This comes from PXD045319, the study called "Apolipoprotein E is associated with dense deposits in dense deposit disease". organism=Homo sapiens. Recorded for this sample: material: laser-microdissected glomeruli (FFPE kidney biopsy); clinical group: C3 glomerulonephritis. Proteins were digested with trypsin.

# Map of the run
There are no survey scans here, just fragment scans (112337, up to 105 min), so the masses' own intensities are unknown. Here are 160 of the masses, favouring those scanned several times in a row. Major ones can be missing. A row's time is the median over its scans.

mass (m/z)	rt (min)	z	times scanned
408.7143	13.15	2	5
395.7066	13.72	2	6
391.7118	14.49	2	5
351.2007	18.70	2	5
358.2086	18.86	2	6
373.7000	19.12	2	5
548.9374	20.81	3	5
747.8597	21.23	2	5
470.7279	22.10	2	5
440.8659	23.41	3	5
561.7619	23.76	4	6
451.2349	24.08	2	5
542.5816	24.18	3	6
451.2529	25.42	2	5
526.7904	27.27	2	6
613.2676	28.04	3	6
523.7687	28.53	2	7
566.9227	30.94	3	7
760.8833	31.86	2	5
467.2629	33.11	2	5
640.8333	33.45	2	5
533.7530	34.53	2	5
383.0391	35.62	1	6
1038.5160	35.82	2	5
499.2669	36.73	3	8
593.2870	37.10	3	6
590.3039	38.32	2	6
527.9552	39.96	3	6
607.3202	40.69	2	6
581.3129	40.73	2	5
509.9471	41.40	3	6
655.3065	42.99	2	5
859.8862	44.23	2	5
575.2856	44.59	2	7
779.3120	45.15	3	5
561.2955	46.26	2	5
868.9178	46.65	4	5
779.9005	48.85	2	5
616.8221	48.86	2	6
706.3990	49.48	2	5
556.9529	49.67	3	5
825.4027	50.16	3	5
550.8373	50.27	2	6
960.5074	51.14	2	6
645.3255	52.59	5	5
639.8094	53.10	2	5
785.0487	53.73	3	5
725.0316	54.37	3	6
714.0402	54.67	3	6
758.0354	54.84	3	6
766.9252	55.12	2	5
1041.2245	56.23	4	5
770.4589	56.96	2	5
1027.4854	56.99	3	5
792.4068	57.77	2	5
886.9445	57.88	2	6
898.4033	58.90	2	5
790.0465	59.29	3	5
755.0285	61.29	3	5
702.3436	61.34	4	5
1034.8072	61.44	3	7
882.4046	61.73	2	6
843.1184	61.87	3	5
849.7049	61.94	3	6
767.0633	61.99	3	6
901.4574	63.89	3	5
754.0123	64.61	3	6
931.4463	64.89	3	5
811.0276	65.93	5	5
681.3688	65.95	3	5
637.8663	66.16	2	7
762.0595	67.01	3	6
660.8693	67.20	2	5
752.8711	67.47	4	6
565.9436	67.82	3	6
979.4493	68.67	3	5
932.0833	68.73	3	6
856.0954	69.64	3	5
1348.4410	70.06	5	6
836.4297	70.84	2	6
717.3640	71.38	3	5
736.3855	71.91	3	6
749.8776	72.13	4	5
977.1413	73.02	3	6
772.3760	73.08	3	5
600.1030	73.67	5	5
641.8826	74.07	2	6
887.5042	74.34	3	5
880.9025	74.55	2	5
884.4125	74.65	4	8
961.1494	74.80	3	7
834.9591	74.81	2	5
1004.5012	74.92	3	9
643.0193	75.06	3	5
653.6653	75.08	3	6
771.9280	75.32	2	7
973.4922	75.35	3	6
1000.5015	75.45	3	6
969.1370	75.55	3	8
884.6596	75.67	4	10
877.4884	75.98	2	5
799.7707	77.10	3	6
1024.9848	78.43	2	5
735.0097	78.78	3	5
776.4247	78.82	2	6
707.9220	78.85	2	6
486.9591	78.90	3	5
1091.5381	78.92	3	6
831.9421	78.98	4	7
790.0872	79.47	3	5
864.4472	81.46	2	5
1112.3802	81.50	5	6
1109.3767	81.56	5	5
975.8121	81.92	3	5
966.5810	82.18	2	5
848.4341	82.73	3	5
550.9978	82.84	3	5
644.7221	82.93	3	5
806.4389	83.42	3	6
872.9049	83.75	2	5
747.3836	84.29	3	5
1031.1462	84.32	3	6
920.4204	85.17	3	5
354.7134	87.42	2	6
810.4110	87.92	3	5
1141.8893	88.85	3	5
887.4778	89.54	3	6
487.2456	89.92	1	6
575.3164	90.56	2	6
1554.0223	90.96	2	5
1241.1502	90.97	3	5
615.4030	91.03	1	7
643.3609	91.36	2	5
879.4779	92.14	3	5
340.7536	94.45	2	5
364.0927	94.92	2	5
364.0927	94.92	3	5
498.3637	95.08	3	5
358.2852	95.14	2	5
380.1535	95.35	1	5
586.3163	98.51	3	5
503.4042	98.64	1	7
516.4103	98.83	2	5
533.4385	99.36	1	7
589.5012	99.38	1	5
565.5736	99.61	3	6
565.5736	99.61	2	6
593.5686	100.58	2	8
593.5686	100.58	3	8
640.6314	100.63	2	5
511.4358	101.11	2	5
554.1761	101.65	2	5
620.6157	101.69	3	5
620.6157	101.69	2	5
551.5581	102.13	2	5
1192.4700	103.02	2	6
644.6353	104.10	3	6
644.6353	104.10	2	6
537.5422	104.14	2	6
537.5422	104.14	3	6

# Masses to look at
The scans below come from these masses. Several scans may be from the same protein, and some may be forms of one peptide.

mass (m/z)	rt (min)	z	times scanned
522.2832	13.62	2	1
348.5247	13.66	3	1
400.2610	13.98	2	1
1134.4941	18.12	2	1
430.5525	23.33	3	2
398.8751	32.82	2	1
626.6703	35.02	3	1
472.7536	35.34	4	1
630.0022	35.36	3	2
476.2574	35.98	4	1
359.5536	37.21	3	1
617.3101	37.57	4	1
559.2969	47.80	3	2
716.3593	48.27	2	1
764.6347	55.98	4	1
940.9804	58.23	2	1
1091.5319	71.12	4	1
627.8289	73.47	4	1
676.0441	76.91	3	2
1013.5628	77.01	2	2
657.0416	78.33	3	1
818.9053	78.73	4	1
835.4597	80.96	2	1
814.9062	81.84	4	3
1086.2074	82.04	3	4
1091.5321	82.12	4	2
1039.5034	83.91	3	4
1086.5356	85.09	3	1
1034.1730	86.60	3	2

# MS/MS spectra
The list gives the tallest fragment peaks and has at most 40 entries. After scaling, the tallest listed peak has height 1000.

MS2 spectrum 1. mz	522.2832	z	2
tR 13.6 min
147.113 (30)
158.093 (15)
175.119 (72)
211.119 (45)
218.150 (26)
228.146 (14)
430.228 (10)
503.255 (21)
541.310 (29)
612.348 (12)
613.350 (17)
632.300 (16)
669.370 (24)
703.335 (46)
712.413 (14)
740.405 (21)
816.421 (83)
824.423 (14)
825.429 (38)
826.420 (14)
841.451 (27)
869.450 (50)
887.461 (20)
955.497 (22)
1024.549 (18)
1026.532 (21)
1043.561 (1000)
Peak annotations: [(158.09, "y1-NH3"), (175.12, "y1"), (211.12, "b2-NH3"), (228.15, "b2"), (503.26, "y4"), (541.31, "b5"), (632.30, "y5"), (669.37, "b6"), (703.34, "y6"), (712.41, "a7"), (740.41, "b7"), (816.42, "y7"), (841.45, "a8"), (869.45, "b8"), (955.50, "y8-NH3"), (1043.56, "prec")]
ID: ARLAEQAER
How sure: 99%
Also possible: none
From: 14-3-3 protein eta (YWHAH, Q04917) (or a close relative)

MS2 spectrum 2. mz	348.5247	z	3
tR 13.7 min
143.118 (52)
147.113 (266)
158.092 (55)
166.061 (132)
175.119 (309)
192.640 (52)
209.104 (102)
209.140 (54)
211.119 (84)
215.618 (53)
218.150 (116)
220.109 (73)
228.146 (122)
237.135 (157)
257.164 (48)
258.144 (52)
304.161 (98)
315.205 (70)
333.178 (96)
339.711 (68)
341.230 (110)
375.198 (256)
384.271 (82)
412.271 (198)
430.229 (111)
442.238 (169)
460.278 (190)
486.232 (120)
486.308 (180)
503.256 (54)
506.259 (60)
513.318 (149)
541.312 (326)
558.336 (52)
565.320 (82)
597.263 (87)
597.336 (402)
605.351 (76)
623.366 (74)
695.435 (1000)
The same neutral mass as scan 1, in a different charge state and at about the same time. The peaks in common include that scan's b2, b5, y1 and y4.
Peak annotations: [(158.09, "y1-NH3"), (175.12, "y1"), (211.12, "b2-NH3"), (228.15, "b2"), (304.16, "y2"), (341.23, "b3"), (375.20, "y3"), (384.27, "a4"), (412.27, "b4"), (486.23, "y4-NH3"), (503.26, "y4"), (513.32, "a5"), (541.31, "b5")]
ID: ARLAEQAER
How sure: 99%
Also possible: none
From: 14-3-3 protein eta (YWHAH, Q04917) (or a close relative)

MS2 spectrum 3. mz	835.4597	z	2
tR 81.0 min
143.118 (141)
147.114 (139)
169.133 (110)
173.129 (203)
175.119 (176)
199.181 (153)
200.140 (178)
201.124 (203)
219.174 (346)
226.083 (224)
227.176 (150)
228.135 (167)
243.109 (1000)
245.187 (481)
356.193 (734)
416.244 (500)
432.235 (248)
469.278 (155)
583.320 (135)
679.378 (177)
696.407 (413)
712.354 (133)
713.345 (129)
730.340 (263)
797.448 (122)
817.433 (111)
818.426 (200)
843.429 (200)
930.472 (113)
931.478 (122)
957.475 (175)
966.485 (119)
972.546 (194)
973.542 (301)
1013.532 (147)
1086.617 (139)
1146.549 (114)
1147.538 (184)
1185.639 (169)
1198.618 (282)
Peak annotations: [(200.14, "int LN-CO"), (226.08, "b2-NH3"), (227.18, "y2-H2O"), (228.14, "int LN"), (243.11, "b2"), (245.19, "y2"), (356.19, "b3"), (469.28, "b4"), (583.32, "b5"), (679.38, "b6-NH3"), (696.41, "b6"), (797.45, "b7"), (1013.53, "b9"), (1198.62, "b11")]
ID: NQILNLTTDNANILL
How sure: 99%
Also possible: none
From: Keratin, type I cytoskeletal 10 (KRT10, P13645) (or a close relative), a common contaminant

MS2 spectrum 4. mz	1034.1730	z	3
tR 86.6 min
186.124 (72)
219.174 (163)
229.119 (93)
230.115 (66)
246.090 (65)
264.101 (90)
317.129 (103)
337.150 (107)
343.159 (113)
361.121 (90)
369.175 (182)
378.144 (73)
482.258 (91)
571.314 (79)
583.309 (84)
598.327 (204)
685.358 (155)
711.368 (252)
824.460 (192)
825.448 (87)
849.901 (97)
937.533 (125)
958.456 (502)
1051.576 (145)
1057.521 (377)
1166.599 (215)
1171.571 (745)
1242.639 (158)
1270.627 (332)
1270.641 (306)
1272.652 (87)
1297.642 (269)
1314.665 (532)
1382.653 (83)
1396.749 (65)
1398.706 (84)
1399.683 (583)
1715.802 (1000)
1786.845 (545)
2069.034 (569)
Peak annotations: [(229.12, "b2"), (230.12, "int TQ"), (246.09, "y2-H2O"), (264.10, "y2"), (317.13, "int MNA"), (343.16, "int NVE"), (361.12, "y3-NH3"), (369.18, "int PGVD"), (378.14, "y3"), (482.26, "int PGVDL"), (583.31, "int PGVDLT"), (598.33, "b5"), (685.36, "b6"), (849.90, "b16-NH3++"), (958.46, "b9"), (1057.52, "b10"), (1171.57, "b11"), (1242.64, "a12"), (1270.64, "b12"), (1297.64, "y12-NH3"), (1314.67, "y12"), (1382.65, "b13-NH3"), (1399.68, "b13"), (1715.80, "b16"), (1786.85, "b17")]
ID: DLRNVSTGDVNVEMNAAPGVDLTQLLNNM
How sure: 90%
Also possible: none
From: Keratin, type I cytoskeletal 10 (KRT10, P13645) (or a close relative), a common contaminant

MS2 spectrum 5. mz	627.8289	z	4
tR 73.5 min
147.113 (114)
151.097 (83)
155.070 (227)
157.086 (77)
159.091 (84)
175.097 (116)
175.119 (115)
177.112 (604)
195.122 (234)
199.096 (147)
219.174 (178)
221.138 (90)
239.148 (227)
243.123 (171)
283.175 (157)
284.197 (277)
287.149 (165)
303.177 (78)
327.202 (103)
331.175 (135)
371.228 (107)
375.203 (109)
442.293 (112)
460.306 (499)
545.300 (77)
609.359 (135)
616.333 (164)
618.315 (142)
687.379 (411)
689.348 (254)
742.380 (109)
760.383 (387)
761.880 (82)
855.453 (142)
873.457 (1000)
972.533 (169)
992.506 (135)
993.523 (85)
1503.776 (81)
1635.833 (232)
Peak annotations: [(147.11, "y1"), (618.32, "y6"), (689.35, "y7"), (742.38, "b6"), (760.38, "y8"), (761.88, "b13++"), (855.45, "b7"), (873.46, "y9"), (992.51, "b8"), (1635.83, "b14")]
ID: DRVLEELHKAEDSLLAAEEAAAK
How sure: 90%
Also possible: none
From: Isoform 6 of Tropomyosin alpha-1 chain (TPM1, P09493-6)

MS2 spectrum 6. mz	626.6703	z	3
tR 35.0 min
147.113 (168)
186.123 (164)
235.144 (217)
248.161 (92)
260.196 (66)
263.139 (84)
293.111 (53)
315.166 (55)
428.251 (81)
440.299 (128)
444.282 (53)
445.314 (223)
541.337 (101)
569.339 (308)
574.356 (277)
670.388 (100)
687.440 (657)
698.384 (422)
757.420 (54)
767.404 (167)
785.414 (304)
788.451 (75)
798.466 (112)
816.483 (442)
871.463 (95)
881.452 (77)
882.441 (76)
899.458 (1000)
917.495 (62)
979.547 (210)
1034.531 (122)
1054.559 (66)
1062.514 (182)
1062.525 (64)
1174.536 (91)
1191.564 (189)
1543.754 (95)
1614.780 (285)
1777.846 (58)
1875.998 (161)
Peak annotations: [(147.11, "y1"), (186.12, "int GK"), (260.20, "y2"), (293.11, "int YE"), (315.17, "int EGK"), (428.25, "int LEGK"), (440.30, "b4"), (445.31, "y4"), (569.34, "b5"), (574.36, "y5"), (670.39, "a6"), (687.44, "y6"), (698.38, "b6"), (757.42, "a7"), (767.40, "b7-H2O"), (785.41, "b7"), (798.47, "y7-H2O"), (816.48, "y7"), (871.46, "a8"), (881.45, "b8-H2O"), (899.46, "b8"), (979.55, "y8"), (1034.53, "a9"), (1062.53, "b9"), (1174.54, "b10-NH3"), (1191.56, "b10")]
ID: VRALEESNYELEGKIK
How sure: 98%
Also possible: none
From: Keratin, type I cytoskeletal 10 (KRT10, P13645) (or a close relative), a common contaminant

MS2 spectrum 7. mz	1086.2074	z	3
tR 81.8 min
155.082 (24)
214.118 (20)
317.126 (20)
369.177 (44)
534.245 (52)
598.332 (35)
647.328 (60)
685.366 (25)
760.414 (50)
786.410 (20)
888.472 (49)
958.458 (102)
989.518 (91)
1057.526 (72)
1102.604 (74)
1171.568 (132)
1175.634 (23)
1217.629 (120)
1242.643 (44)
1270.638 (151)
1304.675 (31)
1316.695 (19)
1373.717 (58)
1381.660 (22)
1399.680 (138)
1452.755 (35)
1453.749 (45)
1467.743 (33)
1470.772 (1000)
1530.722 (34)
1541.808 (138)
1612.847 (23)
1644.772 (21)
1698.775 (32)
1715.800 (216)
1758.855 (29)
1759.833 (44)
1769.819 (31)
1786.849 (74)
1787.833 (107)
Against scan 4, this peptide measures about 156.10 Da heavier. Shared peaks include that scan's b6, b9, b10, b11, b12, b13, b16 and b17. Moved by the same mass: scan 4's y3 to 534.25 (y4 here), y12 to 1470.77 (y13 here).
Peak annotations: [(155.08, "int PG"), (214.12, "int NV"), (317.13, "int MNA"), (369.18, "int PGVD"), (534.25, "y4"), (598.33, "b5"), (647.33, "y5"), (685.37, "b6"), (760.41, "y6"), (786.41, "b7"), (888.47, "y7"), (958.46, "b9"), (989.52, "y8"), (1057.53, "b10"), (1102.60, "y9"), (1171.57, "b11"), (1217.63, "y10"), (1242.64, "a12"), (1270.64, "b12"), (1316.70, "y11"), (1373.72, "y12"), (1381.66, "b13-H2O"), (1399.68, "b13"), (1452.76, "y13-H2O"), (1453.75, "y13-NH3"), (1470.77, "y13"), (1530.72, "b14"), (1541.81, "y14"), (1612.85, "y15"), (1644.77, "b15"), (1698.78, "b16-NH3"), (1715.80, "b16"), (1769.82, "b17-NH3"), (1786.85, "b17")]
ID: DLRNVSTGDVNVEMNAAPGVDLTQLLNNMR
How sure: 99%
Also possible: none
From: Keratin, type I cytoskeletal 10 (KRT10, P13645) (or a close relative), a common contaminant

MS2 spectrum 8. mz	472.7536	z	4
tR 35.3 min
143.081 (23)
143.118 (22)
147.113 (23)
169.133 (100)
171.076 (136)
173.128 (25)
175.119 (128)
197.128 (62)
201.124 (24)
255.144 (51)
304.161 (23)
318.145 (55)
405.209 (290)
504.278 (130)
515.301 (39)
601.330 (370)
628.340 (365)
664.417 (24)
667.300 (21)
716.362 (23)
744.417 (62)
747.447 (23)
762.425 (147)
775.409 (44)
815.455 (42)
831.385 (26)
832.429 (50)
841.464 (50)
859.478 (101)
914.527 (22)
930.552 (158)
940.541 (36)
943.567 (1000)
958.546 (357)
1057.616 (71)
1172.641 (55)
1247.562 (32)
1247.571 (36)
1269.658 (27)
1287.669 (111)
Peak annotations: [(169.13, "int PV-CO"), (173.13, "int VT-CO"), (175.12, "y1"), (197.13, "int PV"), (201.12, "int VT"), (304.16, "y2"), (405.21, "y3"), (504.28, "y4"), (601.33, "y5"), (716.36, "y6"), (744.42, "b7-H2O"), (762.43, "b7"), (831.39, "y7"), (841.46, "b8-H2O"), (859.48, "b8"), (930.55, "a9"), (940.54, "b9-H2O"), (958.55, "b9"), (1057.62, "b10"), (1172.64, "b11"), (1269.66, "b12-H2O"), (1287.67, "b12")]
ID: TK(me)GRGFTPVVDDPVTER
How sure: 75%
Also possible: TKGR(me)GFTPVVDDPVTER, probability 10%
The peaks do not settle the modification site.
From: Isoform 2 of Nebulette (NEBL, O76041-2) (or a close relative)

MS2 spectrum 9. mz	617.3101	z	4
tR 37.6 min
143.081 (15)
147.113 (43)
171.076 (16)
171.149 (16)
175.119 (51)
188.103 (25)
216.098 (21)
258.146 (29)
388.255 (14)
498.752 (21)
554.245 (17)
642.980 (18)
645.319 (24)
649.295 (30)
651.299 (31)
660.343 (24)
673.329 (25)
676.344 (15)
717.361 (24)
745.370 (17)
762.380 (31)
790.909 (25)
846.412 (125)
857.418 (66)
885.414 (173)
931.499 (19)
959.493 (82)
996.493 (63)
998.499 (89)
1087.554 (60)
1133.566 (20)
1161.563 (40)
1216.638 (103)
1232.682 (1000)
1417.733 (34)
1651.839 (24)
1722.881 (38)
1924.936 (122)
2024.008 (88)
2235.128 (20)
Peak annotations: [(175.12, "y1"), (188.10, "a2"), (216.10, "b2"), (498.75, "y8++"), (645.32, "y11++"), (649.30, "y5"), (762.38, "y6"), (790.91, "y13++"), (996.49, "y8"), (1133.57, "y9"), (1417.73, "y12"), (1651.84, "y14"), (1722.88, "y15"), (1924.94, "y17"), (2024.01, "y18")]
ID: NTQVVSDAAYKGVHPHIVEMDR
How sure: 99%
Also possible: none
From: Isoform 2 of Nebulette (NEBL, O76041-2) (or a close relative)
Likely interfering peptide: RNEFLGELQK (2+, m/z 617.33): y1 147.11, y3 388.26, b5 660.34, b7 846.41, b8 959.49, b9 1087.55

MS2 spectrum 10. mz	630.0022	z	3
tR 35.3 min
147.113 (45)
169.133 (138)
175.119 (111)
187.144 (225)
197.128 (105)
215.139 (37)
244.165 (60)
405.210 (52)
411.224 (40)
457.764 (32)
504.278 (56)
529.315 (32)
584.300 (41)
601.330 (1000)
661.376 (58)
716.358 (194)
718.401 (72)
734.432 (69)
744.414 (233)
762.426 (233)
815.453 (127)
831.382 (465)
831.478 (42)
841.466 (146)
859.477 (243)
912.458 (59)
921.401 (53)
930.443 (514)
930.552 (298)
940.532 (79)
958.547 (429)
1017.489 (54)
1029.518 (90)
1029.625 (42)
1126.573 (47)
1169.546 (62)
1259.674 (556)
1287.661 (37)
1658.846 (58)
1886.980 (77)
Peak annotations: [(169.13, "int PV-CO"), (175.12, "y1"), (197.13, "int PV"), (244.17, "b2"), (405.21, "y3"), (411.22, "int PVVD"), (504.28, "y4"), (529.32, "b10++"), (584.30, "y5-NH3"), (601.33, "y5"), (661.38, "b6"), (716.36, "y6"), (734.43, "a7"), (744.41, "b7-H2O"), (762.43, "b7"), (831.38, "y7"), (831.48, "a8"), (841.47, "b8-H2O"), (859.48, "b8"), (930.44, "y8"), (930.55, "a9"), (940.53, "b9-H2O"), (958.55, "b9"), (1029.52, "y9"), (1126.57, "y10"), (1259.67, "a12"), (1287.66, "b12")]
ID: TK(me)GRGFTPVVDDPVTER
How sure: 85%
Also possible: none
From: Isoform 2 of Nebulette (NEBL, O76041-2) (or a close relative)

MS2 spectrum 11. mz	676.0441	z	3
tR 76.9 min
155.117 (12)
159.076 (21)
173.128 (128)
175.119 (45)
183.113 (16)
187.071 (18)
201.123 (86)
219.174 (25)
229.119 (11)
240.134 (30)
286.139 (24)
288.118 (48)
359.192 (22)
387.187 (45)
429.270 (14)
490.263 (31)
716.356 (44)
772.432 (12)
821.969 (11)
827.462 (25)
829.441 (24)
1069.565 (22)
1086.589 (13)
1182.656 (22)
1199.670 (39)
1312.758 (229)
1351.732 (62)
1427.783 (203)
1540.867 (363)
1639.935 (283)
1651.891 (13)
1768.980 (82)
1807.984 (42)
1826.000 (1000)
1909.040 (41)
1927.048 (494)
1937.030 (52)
Peak annotations: [(159.08, "int TG"), (173.13, "a2"), (175.12, "y1"), (183.11, "b2-H2O"), (187.07, "int GE"), (201.12, "b2"), (229.12, "int EV"), (240.13, "b3-H2O"), (286.14, "int GEV"), (288.12, "int TGE"), (359.19, "a4"), (387.19, "b4"), (490.26, "y4"), (716.36, "y6"), (829.44, "y7"), (1069.57, "y9-NH3"), (1086.59, "y9"), (1182.66, "y10-NH3"), (1199.67, "y10"), (1312.76, "y11"), (1427.78, "y12"), (1540.87, "y13"), (1639.94, "y14"), (1768.98, "y15"), (1807.98, "y16-H2O"), (1826.00, "y16"), (1909.04, "y17-H2O"), (1927.05, "y17")]
ID: VTGEVLDILTRLPESVER
How sure: 99%
Also possible: none
From: Flotillin-1 (FLOT1, O75955)

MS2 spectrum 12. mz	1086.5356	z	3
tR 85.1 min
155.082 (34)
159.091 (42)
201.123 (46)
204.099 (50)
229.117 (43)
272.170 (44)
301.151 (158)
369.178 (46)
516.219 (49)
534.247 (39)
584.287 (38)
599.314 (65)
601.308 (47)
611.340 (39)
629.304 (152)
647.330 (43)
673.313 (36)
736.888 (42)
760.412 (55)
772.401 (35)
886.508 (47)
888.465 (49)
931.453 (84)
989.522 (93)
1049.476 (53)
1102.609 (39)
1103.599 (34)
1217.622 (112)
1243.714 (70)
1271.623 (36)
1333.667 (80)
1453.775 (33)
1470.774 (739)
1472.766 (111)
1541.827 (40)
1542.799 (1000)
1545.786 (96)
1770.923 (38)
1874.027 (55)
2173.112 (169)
Peak annotations: [(201.12, "a2"), (229.12, "b2"), (369.18, "int PGVD"), (534.25, "y4"), (599.31, "b5"), (647.33, "y5"), (760.41, "y6"), (888.47, "y7"), (989.52, "y8"), (1102.61, "y9"), (1217.62, "y10"), (1271.62, "b12"), (1470.77, "y13"), (1541.83, "y14")]
ID: DLRN(deam)VSTGDVNVEMNAAPGVDLTQLLNNMR
How sure: 25%
Also possible: DLR(cit)NVSTGDVNVEMNAAPGVDLTQLLNNMR, probability 10%
The peaks do not settle the modification site.
From: Keratin, type I cytoskeletal 10 (KRT10, P13645) (or a close relative), a common contaminant, if the peptide is right

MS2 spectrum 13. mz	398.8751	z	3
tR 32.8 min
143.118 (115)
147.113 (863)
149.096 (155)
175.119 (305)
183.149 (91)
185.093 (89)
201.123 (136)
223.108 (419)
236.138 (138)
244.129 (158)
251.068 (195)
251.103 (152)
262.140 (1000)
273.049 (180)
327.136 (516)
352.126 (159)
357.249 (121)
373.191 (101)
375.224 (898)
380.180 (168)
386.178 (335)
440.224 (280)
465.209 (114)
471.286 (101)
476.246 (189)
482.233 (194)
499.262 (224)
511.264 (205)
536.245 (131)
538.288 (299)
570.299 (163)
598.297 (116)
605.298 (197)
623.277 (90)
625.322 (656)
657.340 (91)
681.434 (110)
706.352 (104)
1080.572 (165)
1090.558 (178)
Peak annotations: [(147.11, "y1"), (223.11, "int SY-CO"), (244.13, "y2-H2O"), (251.10, "int SY"), (262.14, "y2"), (375.22, "y3"), (386.18, "b3"), (482.23, "b4-NH3"), (499.26, "b4"), (538.29, "y4"), (570.30, "b5"), (625.32, "y5"), (657.34, "b6"), (1080.57, "y9")]
ID: NDRLASYLDK
How sure: 99%
Also possible: none
From: Keratin, type I cytoskeletal 10 (KRT10, P13645) (or a close relative), a common contaminant

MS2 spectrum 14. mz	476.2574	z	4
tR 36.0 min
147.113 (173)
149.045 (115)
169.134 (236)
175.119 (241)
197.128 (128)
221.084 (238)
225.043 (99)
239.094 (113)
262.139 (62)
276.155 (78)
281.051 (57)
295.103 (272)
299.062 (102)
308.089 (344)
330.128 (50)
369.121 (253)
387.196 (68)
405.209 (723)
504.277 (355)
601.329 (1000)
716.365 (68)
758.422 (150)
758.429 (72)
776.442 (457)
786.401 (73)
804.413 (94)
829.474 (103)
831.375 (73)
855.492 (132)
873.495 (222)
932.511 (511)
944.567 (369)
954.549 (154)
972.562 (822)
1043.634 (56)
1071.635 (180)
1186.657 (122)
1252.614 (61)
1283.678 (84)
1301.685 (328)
Relative to scan 10, the neutral mass is about 14.02 Da heavier. The peaks in common include that scan's y1, y3, y4 and y5. Moved by the same mass: that scan's b7 to 776.44, b8 to 873.50, b9 to 972.56, b12 to 1301.69.
Peak annotations: [(169.13, "int PV-CO"), (175.12, "y1"), (197.13, "int PV"), (330.13, "int VDD"), (387.20, "y3-H2O"), (405.21, "y3"), (504.28, "y4"), (601.33, "y5"), (758.43, "b7-H2O"), (776.44, "b7"), (873.50, "b8"), (944.57, "a9"), (954.55, "b9-H2O"), (972.56, "b9"), (1043.63, "a10"), (1071.64, "b10"), (1186.66, "b11"), (1283.68, "b12-H2O"), (1301.69, "b12")]
ID: TK(me)GR(me)GFTPVVDDPVTER
How sure: 80%
Also possible: none
From: Isoform 2 of Nebulette (NEBL, O76041-2) (or a close relative), if the peptide is right

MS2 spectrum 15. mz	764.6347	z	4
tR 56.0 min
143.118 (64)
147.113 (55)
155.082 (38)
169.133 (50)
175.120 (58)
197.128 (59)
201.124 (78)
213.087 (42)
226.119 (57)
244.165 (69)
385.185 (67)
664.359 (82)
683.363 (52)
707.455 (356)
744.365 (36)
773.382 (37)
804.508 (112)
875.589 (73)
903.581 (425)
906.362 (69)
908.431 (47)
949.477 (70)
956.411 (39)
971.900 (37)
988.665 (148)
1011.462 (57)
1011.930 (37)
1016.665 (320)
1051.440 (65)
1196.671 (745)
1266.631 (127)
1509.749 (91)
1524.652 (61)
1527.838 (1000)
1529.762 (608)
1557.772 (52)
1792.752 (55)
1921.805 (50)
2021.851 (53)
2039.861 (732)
Peak annotations: [(226.12, "int PGA"), (385.19, "y3"), (707.46, "b7"), (804.51, "b8"), (875.59, "a9"), (903.58, "b9"), (956.41, "y8"), (971.90, "y17++"), (988.67, "a10"), (1011.93, "y18-NH3++"), (1016.67, "b10"), (2021.85, "y18-H2O"), (2039.86, "y18")]
ID: RPGIIVAPVLPGAYQQSHSQGYGYMHQT
How sure: 90%
Also possible: none
From: Isoform 2 of Nebulette (NEBL, O76041-2)

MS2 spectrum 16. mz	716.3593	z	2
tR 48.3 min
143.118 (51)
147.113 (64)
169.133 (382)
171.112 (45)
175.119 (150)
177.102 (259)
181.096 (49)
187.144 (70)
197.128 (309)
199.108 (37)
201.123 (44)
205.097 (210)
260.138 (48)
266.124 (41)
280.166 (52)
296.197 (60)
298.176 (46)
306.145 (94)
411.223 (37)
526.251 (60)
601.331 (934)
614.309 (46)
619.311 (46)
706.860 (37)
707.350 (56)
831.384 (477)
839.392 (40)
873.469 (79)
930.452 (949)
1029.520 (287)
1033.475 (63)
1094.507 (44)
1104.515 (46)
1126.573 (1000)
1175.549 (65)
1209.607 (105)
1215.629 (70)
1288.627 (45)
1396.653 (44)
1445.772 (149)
Relative to scan 10, this peptide measures about 456.28 Da lighter. The peaks in common include that scan's y1, y8, y9 and y10. Shifted by that mass: scan 10's b6 to 205.10 (b2 here), b7 to 306.15 (b3 here), b12 to 831.38 (b8 here).
Peak annotations: [(169.13, "int PV-CO"), (171.11, "int TP-CO"), (175.12, "y1"), (177.10, "a2"), (181.10, "int TP-H2O"), (197.13, "int PV"), (199.11, "int TP"), (201.12, "int VT"), (205.10, "b2"), (280.17, "int TPV-H2O"), (296.20, "int PVV"), (298.18, "int TPV"), (306.15, "b3"), (411.22, "int PVVD"), (526.25, "int PVVDD"), (601.33, "b6"), (614.31, "y11++"), (707.35, "prec-H2O++"), (831.38, "b8"), (930.45, "y8"), (1029.52, "y9"), (1126.57, "y10"), (1209.61, "y11-H2O")]
ID: GFTPVVDDPVTER
How sure: 99%
Also possible: none
From: Isoform 2 of Nebulette (NEBL, O76041-2) (or a close relative)

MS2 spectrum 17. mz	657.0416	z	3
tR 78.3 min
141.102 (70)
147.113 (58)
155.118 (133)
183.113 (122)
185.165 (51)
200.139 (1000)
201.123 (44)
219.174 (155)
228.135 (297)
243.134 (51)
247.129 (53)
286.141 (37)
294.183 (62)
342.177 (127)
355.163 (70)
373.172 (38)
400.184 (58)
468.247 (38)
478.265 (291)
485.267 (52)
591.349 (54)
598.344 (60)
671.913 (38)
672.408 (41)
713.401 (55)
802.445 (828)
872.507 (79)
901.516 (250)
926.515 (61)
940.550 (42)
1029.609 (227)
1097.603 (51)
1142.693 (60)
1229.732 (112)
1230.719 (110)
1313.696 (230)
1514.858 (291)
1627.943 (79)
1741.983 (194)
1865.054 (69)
Peak annotations: [(147.11, "y1"), (183.11, "int IS-H2O"), (200.14, "a2"), (201.12, "int IS"), (228.14, "b2"), (286.14, "int IGD"), (294.18, "y2"), (342.18, "b3"), (373.17, "int GDIS"), (400.18, "int NIGD"), (478.27, "y4"), (591.35, "y5"), (671.91, "y12++"), (802.45, "y7"), (901.52, "y8"), (1029.61, "y9"), (1142.69, "y10"), (1229.73, "y11"), (1514.86, "y14"), (1627.94, "y15"), (1741.98, "y16")]
ID: NINIGDISIKVPNLPSFK
How sure: 99%
Also possible: none
From: AP-3 complex subunit sigma-1 (AP3S1, Q92572)

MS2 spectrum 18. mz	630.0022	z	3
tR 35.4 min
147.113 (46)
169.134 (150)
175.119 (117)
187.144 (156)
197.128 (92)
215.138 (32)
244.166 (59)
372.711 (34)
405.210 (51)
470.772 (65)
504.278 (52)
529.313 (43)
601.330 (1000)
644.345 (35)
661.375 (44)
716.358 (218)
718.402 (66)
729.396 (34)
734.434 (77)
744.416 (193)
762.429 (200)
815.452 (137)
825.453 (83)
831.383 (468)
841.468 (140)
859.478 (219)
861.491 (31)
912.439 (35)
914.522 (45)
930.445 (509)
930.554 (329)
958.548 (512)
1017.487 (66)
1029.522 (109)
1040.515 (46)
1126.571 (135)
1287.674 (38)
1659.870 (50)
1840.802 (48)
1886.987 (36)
The same precursor as scan 10 and at about the same time. Shared peaks include scan 10's y3, y4, y5, y6, y7, y8, y9 and y10.
Peak annotations: [(169.13, "int PV-CO"), (175.12, "y1"), (197.13, "int PV"), (244.17, "b2"), (372.71, "b7-H2O++"), (405.21, "y3"), (470.77, "b9-H2O++"), (504.28, "y4"), (529.31, "b10++"), (601.33, "y5"), (644.35, "b12++"), (661.38, "b6"), (716.36, "y6"), (734.43, "a7"), (744.42, "b7-H2O"), (762.43, "b7"), (831.38, "y7"), (841.47, "b8-H2O"), (859.48, "b8"), (912.44, "y8-H2O"), (930.45, "y8"), (930.55, "a9"), (958.55, "b9"), (1029.52, "y9"), (1126.57, "y10"), (1287.67, "b12")]
ID: TK(me)GRGFTPVVDDPVTER
How sure: 90%
Also possible: none
From: Isoform 2 of Nebulette (NEBL, O76041-2) (or a close relative)

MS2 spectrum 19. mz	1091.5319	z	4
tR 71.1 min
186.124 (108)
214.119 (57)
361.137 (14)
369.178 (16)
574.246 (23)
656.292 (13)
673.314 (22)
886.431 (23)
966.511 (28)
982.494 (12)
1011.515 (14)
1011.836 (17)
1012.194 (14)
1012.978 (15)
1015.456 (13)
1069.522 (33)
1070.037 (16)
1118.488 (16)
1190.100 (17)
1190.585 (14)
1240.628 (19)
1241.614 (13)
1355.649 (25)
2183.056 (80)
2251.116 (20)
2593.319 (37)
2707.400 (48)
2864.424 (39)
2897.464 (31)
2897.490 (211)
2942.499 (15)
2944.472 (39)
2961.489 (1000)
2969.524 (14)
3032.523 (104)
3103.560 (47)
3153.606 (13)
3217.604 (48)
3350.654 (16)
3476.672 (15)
Peak annotations: [(186.12, "a2"), (214.12, "b2"), (361.14, "int STGD"), (369.18, "int PGVD"), (574.25, "b6"), (656.29, "b7-NH3"), (673.31, "b7"), (886.43, "b9"), (1011.52, "y26+++"), (1012.98, "y16++"), (1015.46, "b10"), (1069.52, "y17++"), (1190.10, "y19++"), (1240.63, "y20++"), (2251.12, "y18"), (2593.32, "y21"), (2864.42, "y24"), (2897.49, "y25-CH4SO"), (2944.47, "y25-NH3"), (2961.49, "y25"), (3032.52, "y26"), (3103.56, "y27"), (3153.61, "y28-CH4SO"), (3217.60, "y28")]
ID: NVSTGDVNVEMNAAPGVDLTQLLNNM(ox)RSQYEQLAEQNRK
How sure: 90%
Also possible: none
From: Keratin, type I cytoskeletal 10 (KRT10, P13645) (or a close relative), a common contaminant

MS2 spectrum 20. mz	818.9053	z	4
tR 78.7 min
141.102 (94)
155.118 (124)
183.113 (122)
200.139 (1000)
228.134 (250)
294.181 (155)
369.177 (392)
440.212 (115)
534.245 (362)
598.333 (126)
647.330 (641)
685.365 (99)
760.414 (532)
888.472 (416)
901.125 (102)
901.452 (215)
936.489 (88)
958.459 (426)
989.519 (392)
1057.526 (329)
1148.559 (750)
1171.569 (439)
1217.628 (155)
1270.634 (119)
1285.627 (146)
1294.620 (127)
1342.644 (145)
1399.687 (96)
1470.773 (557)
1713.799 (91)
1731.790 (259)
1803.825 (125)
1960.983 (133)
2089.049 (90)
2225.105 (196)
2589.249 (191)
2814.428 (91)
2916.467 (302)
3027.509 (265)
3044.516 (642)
Against scan 7, the neutral mass is about 15.99 Da heavier. Shared peaks include scan 7's b13, y4, y5, y6, y7, y8, y10 and y13. Shifted by that mass: that scan's b16 to 1731.79.
Peak annotations: [(200.14, "int LN-CO"), (228.13, "int LN"), (369.18, "int PGVD"), (534.25, "y4"), (598.33, "b5"), (647.33, "y5"), (685.37, "b6"), (760.41, "y6"), (888.47, "y7"), (958.46, "b9"), (989.52, "y8"), (1057.53, "b10"), (1171.57, "b11"), (1217.63, "y10"), (1270.63, "b12"), (1285.63, "y24-H2O++"), (1294.62, "y24++"), (1399.69, "b13"), (1470.77, "y13"), (1713.80, "b16-H2O"), (1731.79, "b16")]
ID: DLRNVSTGDVNVEM(ox)NAAPGVDLTQLLNNMR
How sure: 99%
Also possible: none
From: Keratin, type I cytoskeletal 10 (KRT10, P13645) (or a close relative), a common contaminant

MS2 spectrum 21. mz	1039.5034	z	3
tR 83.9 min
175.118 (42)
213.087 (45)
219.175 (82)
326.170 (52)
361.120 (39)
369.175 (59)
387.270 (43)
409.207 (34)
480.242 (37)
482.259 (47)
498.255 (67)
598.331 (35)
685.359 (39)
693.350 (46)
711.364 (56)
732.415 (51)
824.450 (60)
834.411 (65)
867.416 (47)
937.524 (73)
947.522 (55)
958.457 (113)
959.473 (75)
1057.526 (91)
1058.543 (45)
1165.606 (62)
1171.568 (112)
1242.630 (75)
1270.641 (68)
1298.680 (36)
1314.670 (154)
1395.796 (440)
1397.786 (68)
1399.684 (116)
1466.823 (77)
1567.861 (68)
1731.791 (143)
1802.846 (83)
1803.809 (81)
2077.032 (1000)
Relative to scan 4, the neutral mass is about 15.99 Da heavier. Shared peaks include scan 4's b5, b6, b9, b10, b11, b12, b13 and y12. Moved by the same mass: scan 4's b16 to 1731.79, b17 to 1802.85.
Peak annotations: [(361.12, "y3-NH3"), (369.18, "int PGVD"), (482.26, "int PGVDL"), (598.33, "b5"), (685.36, "b6"), (958.46, "b9"), (1057.53, "b10"), (1171.57, "b11"), (1270.64, "b12"), (1314.67, "y12"), (1399.68, "b13"), (1731.79, "b16"), (1802.85, "b17")]
ID: DLRNVSTGDVNVEM(ox)NAAPGVDLTQLLNNM
How sure: 90%
Also possible: none
From: Keratin, type I cytoskeletal 10 (KRT10, P13645) (or a close relative), a common contaminant

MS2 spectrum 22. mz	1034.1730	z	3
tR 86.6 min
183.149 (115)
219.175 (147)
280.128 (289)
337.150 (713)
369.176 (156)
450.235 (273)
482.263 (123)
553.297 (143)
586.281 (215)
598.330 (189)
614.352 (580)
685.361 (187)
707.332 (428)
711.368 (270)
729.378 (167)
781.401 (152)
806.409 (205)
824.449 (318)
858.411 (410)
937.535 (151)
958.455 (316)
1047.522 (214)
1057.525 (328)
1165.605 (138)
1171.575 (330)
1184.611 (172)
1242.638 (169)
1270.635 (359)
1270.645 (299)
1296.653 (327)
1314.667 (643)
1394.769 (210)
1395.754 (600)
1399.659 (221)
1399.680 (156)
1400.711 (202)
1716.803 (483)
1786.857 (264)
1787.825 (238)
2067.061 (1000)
Same precursor as scan 4 and at about the same time. Shared peaks include that scan's b6, b9, b10, b11, b12, b13, b17 and y12.
Peak annotations: [(369.18, "int PGVD"), (482.26, "int PGVDL"), (586.28, "b11++"), (598.33, "b5"), (685.36, "b6"), (858.41, "b16++"), (958.46, "b9"), (1057.53, "b10"), (1171.58, "b11"), (1242.64, "a12"), (1270.64, "b12"), (1296.65, "y12-H2O"), (1314.67, "y12"), (1399.68, "b13"), (1786.86, "b17")]
ID: DLRNVSTGDVNVEMNAAPGVDLTQLLNNM
How sure: 90%
Also possible: none
From: Keratin, type I cytoskeletal 10 (KRT10, P13645) (or a close relative), a common contaminant

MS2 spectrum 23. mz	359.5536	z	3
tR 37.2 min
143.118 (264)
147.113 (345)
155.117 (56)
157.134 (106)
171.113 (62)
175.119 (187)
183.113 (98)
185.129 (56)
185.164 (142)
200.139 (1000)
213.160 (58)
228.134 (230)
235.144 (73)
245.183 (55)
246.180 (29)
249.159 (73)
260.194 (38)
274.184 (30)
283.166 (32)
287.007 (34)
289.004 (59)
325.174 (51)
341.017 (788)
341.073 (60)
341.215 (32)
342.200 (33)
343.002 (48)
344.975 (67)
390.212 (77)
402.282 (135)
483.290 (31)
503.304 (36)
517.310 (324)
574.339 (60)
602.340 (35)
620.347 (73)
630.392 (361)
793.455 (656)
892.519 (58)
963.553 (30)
Peak annotations: [(157.13, "a2"), (175.12, "y1"), (185.13, "b2"), (274.18, "y2"), (402.28, "y3"), (517.31, "y4"), (630.39, "y5"), (793.46, "y6"), (892.52, "y7"), (963.55, "y8")]
ID: LAVYIDKVR
How sure: 99%
Also possible: none
From: Lamin-B1 (LMNB1, P20700)

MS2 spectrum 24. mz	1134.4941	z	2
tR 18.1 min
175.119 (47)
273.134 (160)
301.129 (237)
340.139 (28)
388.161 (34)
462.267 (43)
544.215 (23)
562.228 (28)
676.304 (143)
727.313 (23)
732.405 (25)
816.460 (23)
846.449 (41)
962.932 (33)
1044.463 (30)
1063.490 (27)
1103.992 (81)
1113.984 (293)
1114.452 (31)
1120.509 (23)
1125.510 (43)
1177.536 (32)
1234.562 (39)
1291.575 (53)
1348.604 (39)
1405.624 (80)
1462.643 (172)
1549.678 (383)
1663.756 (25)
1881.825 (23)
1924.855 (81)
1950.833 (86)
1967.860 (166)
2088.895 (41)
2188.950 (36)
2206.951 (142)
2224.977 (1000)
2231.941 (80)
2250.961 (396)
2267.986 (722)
Peak annotations: [(175.12, "y1"), (273.13, "a2"), (301.13, "b2"), (388.16, "b3"), (462.27, "y4"), (544.22, "b5-H2O"), (562.23, "b5"), (732.41, "y8"), (846.45, "y10"), (1063.49, "y12"), (1120.51, "y13"), (1177.54, "y14"), (1234.56, "y15"), (1291.58, "y16"), (1348.60, "y17"), (1405.62, "y18"), (1462.64, "y19"), (1549.68, "y20"), (1950.83, "y24-NH3"), (1967.86, "y24"), (2267.99, "prec")]
ID: HYSSSR(cit)SGGGGGGGGC(cam)GGGGGVSSLR
How sure: 90%
Also possible: none
From: Keratin, type I cytoskeletal 10 (KRT10, P13645) (or a close relative), a common contaminant

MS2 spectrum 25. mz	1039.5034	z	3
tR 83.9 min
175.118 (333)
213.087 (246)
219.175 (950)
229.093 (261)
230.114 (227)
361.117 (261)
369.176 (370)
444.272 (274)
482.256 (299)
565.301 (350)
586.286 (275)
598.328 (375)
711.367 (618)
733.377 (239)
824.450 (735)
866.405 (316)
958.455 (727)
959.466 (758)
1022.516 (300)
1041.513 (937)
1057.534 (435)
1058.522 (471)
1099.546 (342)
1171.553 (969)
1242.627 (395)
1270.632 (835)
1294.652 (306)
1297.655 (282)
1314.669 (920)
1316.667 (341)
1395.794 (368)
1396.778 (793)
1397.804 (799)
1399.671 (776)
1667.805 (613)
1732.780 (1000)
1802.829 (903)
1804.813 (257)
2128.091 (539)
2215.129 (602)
The same precursor as scan 21 and at about the same time. Shared peaks include that scan's b5, b9, b10, b11, b12, b13, b17 and y12.
Peak annotations: [(361.12, "y3-NH3"), (369.18, "int PGVD"), (482.26, "int PGVDL"), (586.29, "b11++"), (598.33, "b5"), (866.41, "b16++"), (958.46, "b9"), (959.47, "b9 isotope"), (1057.53, "b10"), (1171.55, "b11"), (1270.63, "b12"), (1297.66, "y12-NH3"), (1314.67, "y12"), (1399.67, "b13"), (1802.83, "b17")]
ID: DLRNVSTGDVNVEM(ox)NAAPGVDLTQLLNNM
How sure: 90%
Also possible: none
From: Keratin, type I cytoskeletal 10 (KRT10, P13645) (or a close relative), a common contaminant

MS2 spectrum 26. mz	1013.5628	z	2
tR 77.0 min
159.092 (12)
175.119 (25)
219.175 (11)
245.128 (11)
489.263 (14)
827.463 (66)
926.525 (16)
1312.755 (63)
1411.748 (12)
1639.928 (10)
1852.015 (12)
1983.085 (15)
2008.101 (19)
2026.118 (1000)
Same neutral mass as scan 11, at another charge and at about the same time. Recurring here: scan 11's y1, y11 and y14.
Peak annotations: [(175.12, "y1"), (827.46, "b8"), (926.53, "b17++"), (1312.76, "y11"), (1639.93, "y14"), (1852.02, "b17"), (2026.12, "prec")]
ID: VTGEVLDILTRLPESVER
How sure: 60%
Also possible: none
From: Flotillin-1 (FLOT1, O75955), if the peptide is right

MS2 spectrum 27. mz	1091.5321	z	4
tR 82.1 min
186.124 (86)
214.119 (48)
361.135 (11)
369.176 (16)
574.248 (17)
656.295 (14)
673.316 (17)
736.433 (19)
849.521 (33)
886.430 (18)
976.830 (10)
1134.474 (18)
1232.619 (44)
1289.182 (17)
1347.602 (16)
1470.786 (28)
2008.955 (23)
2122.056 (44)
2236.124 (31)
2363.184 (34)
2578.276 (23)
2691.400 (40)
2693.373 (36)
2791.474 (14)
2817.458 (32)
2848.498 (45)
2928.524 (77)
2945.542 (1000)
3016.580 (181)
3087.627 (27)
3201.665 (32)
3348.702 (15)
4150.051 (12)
Same precursor as scan 19, but 11 min later. A modification may sit on another residue here, which would move the fragments between the two sites. Recurring here: that scan's b2, b6, b7 and b9.
Peak annotations: [(186.12, "a2"), (214.12, "b2"), (361.14, "int STGD"), (369.18, "int PGVD"), (574.25, "b6"), (656.30, "b7-NH3"), (673.32, "b7"), (886.43, "b9"), (1232.62, "y20++"), (1289.18, "y21++"), (1347.60, "b13"), (2008.96, "y16"), (2122.06, "y17"), (2363.18, "y19"), (2945.54, "y25"), (3016.58, "y26"), (3201.67, "y28"), (3348.70, "y29"), (4150.05, "y37")]
ID: NVSTGDVNVEM(ox)NAAPGVDLTQLLNNMRSQYEQLAEQNRK
How sure: 90%
Also possible: none
From: Keratin, type I cytoskeletal 10 (KRT10, P13645) (or a close relative), a common contaminant

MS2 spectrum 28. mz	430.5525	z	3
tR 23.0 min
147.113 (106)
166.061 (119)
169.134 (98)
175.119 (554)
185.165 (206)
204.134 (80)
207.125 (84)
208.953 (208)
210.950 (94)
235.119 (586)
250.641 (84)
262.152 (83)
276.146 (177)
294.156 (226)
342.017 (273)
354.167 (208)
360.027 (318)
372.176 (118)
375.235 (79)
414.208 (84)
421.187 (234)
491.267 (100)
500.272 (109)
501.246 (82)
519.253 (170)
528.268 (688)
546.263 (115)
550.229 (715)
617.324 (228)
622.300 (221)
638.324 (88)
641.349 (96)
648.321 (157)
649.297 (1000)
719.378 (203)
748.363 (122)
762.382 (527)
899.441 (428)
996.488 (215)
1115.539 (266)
Compared with scan 9, this peptide measures about 1176.58 Da lighter. Shared peaks include that scan's y1, y5, y6 and y8.
Peak annotations: [(175.12, "y1"), (207.13, "int HP-CO"), (235.12, "int HP"), (276.15, "b3-H2O"), (294.16, "b3"), (372.18, "int HPH"), (421.19, "y3"), (500.27, "a5"), (528.27, "b5"), (550.23, "y4"), (641.35, "b6"), (649.30, "y5"), (762.38, "y6"), (899.44, "y7"), (996.49, "y8"), (1115.54, "b10")]
ID: GVHPHIVEMDR
How sure: 99%
Also possible: none
From: Isoform 2 of Nebulette (NEBL, O76041-2) (or a close relative)

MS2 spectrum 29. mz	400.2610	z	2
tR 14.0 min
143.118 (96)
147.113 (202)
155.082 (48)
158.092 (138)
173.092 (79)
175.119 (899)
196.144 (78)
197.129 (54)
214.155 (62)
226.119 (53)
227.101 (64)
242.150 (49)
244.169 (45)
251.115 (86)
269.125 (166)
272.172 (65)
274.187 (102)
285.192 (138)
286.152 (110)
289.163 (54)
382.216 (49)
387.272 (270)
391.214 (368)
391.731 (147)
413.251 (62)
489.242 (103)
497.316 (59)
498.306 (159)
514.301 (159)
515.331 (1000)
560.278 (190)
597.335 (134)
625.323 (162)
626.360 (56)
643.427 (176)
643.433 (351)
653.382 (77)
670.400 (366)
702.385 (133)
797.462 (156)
Peak annotations: [(158.09, "y1-NH3"), (175.12, "y1"), (214.16, "int QI-CO"), (242.15, "int QI"), (274.19, "y2"), (285.19, "b3"), (387.27, "y3"), (413.25, "b4"), (497.32, "y4-H2O"), (498.31, "y4-NH3"), (515.33, "y4")]
ID: KGVQIVR
How sure: 98%
Also possible: none
From: Histone-lysine N-methyltransferase 2A (KMT2A, Q03164)

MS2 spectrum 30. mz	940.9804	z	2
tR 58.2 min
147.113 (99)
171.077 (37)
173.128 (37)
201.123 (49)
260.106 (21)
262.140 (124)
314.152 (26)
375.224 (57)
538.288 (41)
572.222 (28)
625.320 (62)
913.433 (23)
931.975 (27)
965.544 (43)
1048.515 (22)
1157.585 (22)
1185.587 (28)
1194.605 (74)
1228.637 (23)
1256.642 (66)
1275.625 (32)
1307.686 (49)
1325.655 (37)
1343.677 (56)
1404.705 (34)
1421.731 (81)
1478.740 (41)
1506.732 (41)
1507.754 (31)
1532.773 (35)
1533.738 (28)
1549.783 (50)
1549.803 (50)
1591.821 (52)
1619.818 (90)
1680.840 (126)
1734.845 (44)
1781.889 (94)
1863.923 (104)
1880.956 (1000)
Relative to scan 13, this peptide measures about 686.34 Da heavier. Shared peaks include scan 13's y1, y2, y3, y4 and y5. Moved by the same mass: scan 13's b5 to 1256.64 (b11 here), b6 to 1343.68 (b12 here).
Peak annotations: [(147.11, "y1"), (173.13, "a2"), (201.12, "b2"), (260.11, "int MQ"), (262.14, "y2"), (314.15, "b3-H2O"), (375.22, "y3"), (538.29, "y4"), (625.32, "y5"), (931.98, "prec-H2O++"), (965.54, "y8"), (1194.61, "y10"), (1256.64, "b11"), (1307.69, "y11"), (1325.66, "b12-H2O"), (1343.68, "b12"), (1404.71, "y12-NH3"), (1421.73, "y12"), (1478.74, "a13"), (1506.73, "b13"), (1532.77, "y13-NH3"), (1549.80, "y13"), (1591.82, "a14"), (1619.82, "b14"), (1680.84, "y14"), (1734.85, "b15"), (1781.89, "y15"), (1880.96, "prec")]
ID: VTMQNLNDRLASYLDK
How sure: 99%
Also possible: none
From: Keratin, type I cytoskeletal 10 (KRT10, P13645) (or a close relative), a common contaminant

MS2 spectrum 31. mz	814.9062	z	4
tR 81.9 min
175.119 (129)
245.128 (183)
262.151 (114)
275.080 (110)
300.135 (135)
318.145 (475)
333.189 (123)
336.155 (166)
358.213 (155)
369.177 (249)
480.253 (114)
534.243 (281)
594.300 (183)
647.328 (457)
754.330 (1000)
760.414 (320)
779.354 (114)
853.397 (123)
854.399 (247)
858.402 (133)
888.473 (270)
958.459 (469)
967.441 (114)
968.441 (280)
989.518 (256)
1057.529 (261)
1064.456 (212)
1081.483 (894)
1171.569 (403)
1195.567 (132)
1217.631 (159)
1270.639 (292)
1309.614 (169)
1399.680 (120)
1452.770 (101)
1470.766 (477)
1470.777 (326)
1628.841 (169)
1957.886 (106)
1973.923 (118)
Same neutral mass as scan 7, in a different charge state and at about the same time. Recurring here: scan 7's b13, y4, y5, y6, y7, y8, y10 and y13.
Peak annotations: [(175.12, "y1"), (369.18, "int PGVD"), (534.24, "y4"), (647.33, "y5"), (760.41, "y6"), (858.40, "b16++"), (888.47, "y7"), (958.46, "b9"), (989.52, "y8"), (1057.53, "b10"), (1171.57, "b11"), (1217.63, "y10"), (1270.64, "b12"), (1399.68, "b13"), (1452.77, "y13-H2O"), (1470.78, "y13")]
ID: DLRNVSTGDVNVEMNAAPGVDLTQLLNNMR
How sure: 90%
Also possible: none
From: Keratin, type I cytoskeletal 10 (KRT10, P13645) (or a close relative), a common contaminant
Likely interfering peptide: FSTMPFLFC(cam)NINNVC(cam)NFASR (3+, m/z 813.71): y2 262.15, y3 333.19, b3 336.16, y4 480.25, y5 594.30, y6 754.33, y7 853.40, y8 967.44, y9 1081.48

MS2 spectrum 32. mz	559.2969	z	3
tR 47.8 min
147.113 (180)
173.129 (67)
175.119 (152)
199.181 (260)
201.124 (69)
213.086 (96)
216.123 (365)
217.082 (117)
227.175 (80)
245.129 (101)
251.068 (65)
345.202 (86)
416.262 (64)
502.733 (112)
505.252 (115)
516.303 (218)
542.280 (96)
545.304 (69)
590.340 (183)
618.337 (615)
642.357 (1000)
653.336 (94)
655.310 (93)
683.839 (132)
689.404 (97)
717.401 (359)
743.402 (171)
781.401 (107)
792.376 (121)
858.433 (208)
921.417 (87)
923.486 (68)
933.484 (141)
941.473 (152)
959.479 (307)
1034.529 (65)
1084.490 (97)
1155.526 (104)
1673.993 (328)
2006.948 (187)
Peak annotations: [(173.13, "int SI-CO"), (175.12, "y1"), (201.12, "int SI"), (217.08, "int TD"), (416.26, "y3"), (505.25, "b5"), (545.30, "y4"), (590.34, "a6"), (618.34, "b6"), (642.36, "y5"), (717.40, "b7"), (743.40, "y6"), (858.43, "y7"), (933.48, "b9"), (941.47, "y8-H2O"), (959.48, "y8"), (1034.53, "b10")]
ID: GRGFSIVTDTPELQR
How sure: 99%
Also possible: none
From: Isoform 2 of Nebulette (NEBL, O76041-2)

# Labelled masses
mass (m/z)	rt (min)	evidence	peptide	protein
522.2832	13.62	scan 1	ARLAEQAER	YWHAH (or a close relative)
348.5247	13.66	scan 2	ARLAEQAER	YWHAH (or a close relative)
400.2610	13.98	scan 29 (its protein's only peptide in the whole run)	KGVQIVR	KMT2A (rests on one peptide)
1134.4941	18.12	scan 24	HYSSSR(cit)SGGGGGGGGC(cam)GGGGGVSSLR	KRT10 (or a close relative), a contaminant
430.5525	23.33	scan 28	GVHPHIVEMDR	NEBL (or a close relative)
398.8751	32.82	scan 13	NDRLASYLDK	KRT10 (or a close relative), a contaminant
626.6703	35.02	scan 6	VRALEESNYELEGKIK	KRT10 (or a close relative), a contaminant
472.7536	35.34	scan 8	TK(me)GRGFTPVVDDPVTER (site uncertain)	NEBL (or a close relative)
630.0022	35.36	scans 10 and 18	TK(me)GRGFTPVVDDPVTER	NEBL (or a close relative)
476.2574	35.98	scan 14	TK(me)GR(me)GFTPVVDDPVTER (uncertain)	NEBL (or a close relative), if the peptide is right
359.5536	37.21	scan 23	LAVYIDKVR	LMNB1
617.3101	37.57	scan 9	NTQVVSDAAYKGVHPHIVEMDR	NEBL (or a close relative)
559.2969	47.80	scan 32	GRGFSIVTDTPELQR	NEBL
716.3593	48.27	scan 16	GFTPVVDDPVTER	NEBL (or a close relative)
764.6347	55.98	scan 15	RPGIIVAPVLPGAYQQSHSQGYGYMHQT	NEBL
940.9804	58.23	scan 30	VTMQNLNDRLASYLDK	KRT10 (or a close relative), a contaminant
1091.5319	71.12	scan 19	NVSTGDVNVEMNAAPGVDLTQLLNNM(ox)RSQYEQLAEQNRK	KRT10 (or a close relative), a contaminant
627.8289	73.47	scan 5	DRVLEELHKAEDSLLAAEEAAAK	TPM1
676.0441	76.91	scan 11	VTGEVLDILTRLPESVER	FLOT1
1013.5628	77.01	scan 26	VTGEVLDILTRLPESVER (uncertain)	FLOT1, if the peptide is right
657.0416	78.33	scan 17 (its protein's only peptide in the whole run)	NINIGDISIKVPNLPSFK	AP3S1 (rests on one peptide)
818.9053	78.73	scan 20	DLRNVSTGDVNVEM(ox)NAAPGVDLTQLLNNMR	KRT10 (or a close relative), a contaminant
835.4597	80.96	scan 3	NQILNLTTDNANILL	KRT10 (or a close relative), a contaminant
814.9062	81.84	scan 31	DLRNVSTGDVNVEMNAAPGVDLTQLLNNMR	KRT10 (or a close relative), a contaminant
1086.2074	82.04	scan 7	DLRNVSTGDVNVEMNAAPGVDLTQLLNNMR	KRT10 (or a close relative), a contaminant
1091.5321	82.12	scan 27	NVSTGDVNVEM(ox)NAAPGVDLTQLLNNMRSQYEQLAEQNRK	KRT10 (or a close relative), a contaminant
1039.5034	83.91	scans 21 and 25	DLRNVSTGDVNVEM(ox)NAAPGVDLTQLLNNM	KRT10 (or a close relative), a contaminant
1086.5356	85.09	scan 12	DLRN(deam)VSTGDVNVEMNAAPGVDLTQLLNNMR (only a guess)	KRT10 (or a close relative), a contaminant, if the peptide is right
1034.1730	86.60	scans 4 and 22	DLRNVSTGDVNVEMNAAPGVDLTQLLNNM	KRT10 (or a close relative), a contaminant

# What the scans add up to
- Scans 3, 4, 6, 7, 13, 19, 20, 21, 22, 24, 25, 27, 30 and 31: 8 peptides of Keratin, type I cytoskeletal 10 (KRT10, P13645), a common contaminant. These scans cover residues 10-35, 148-179, 208-222 and 293-334 of its 584 residues. 2 of the peptides could also come from a close relative. Scan 12 may belong here too.
- Scans 8, 9, 10, 15, 16, 18, 28 and 32: 6 peptides of Isoform 2 of Nebulette (NEBL, O76041-2). These scans cover residues 95-109, 129-145 and 149-198 of its 270 residues. 4 of the peptides could also come from a close relative. Scan 14 may belong here too.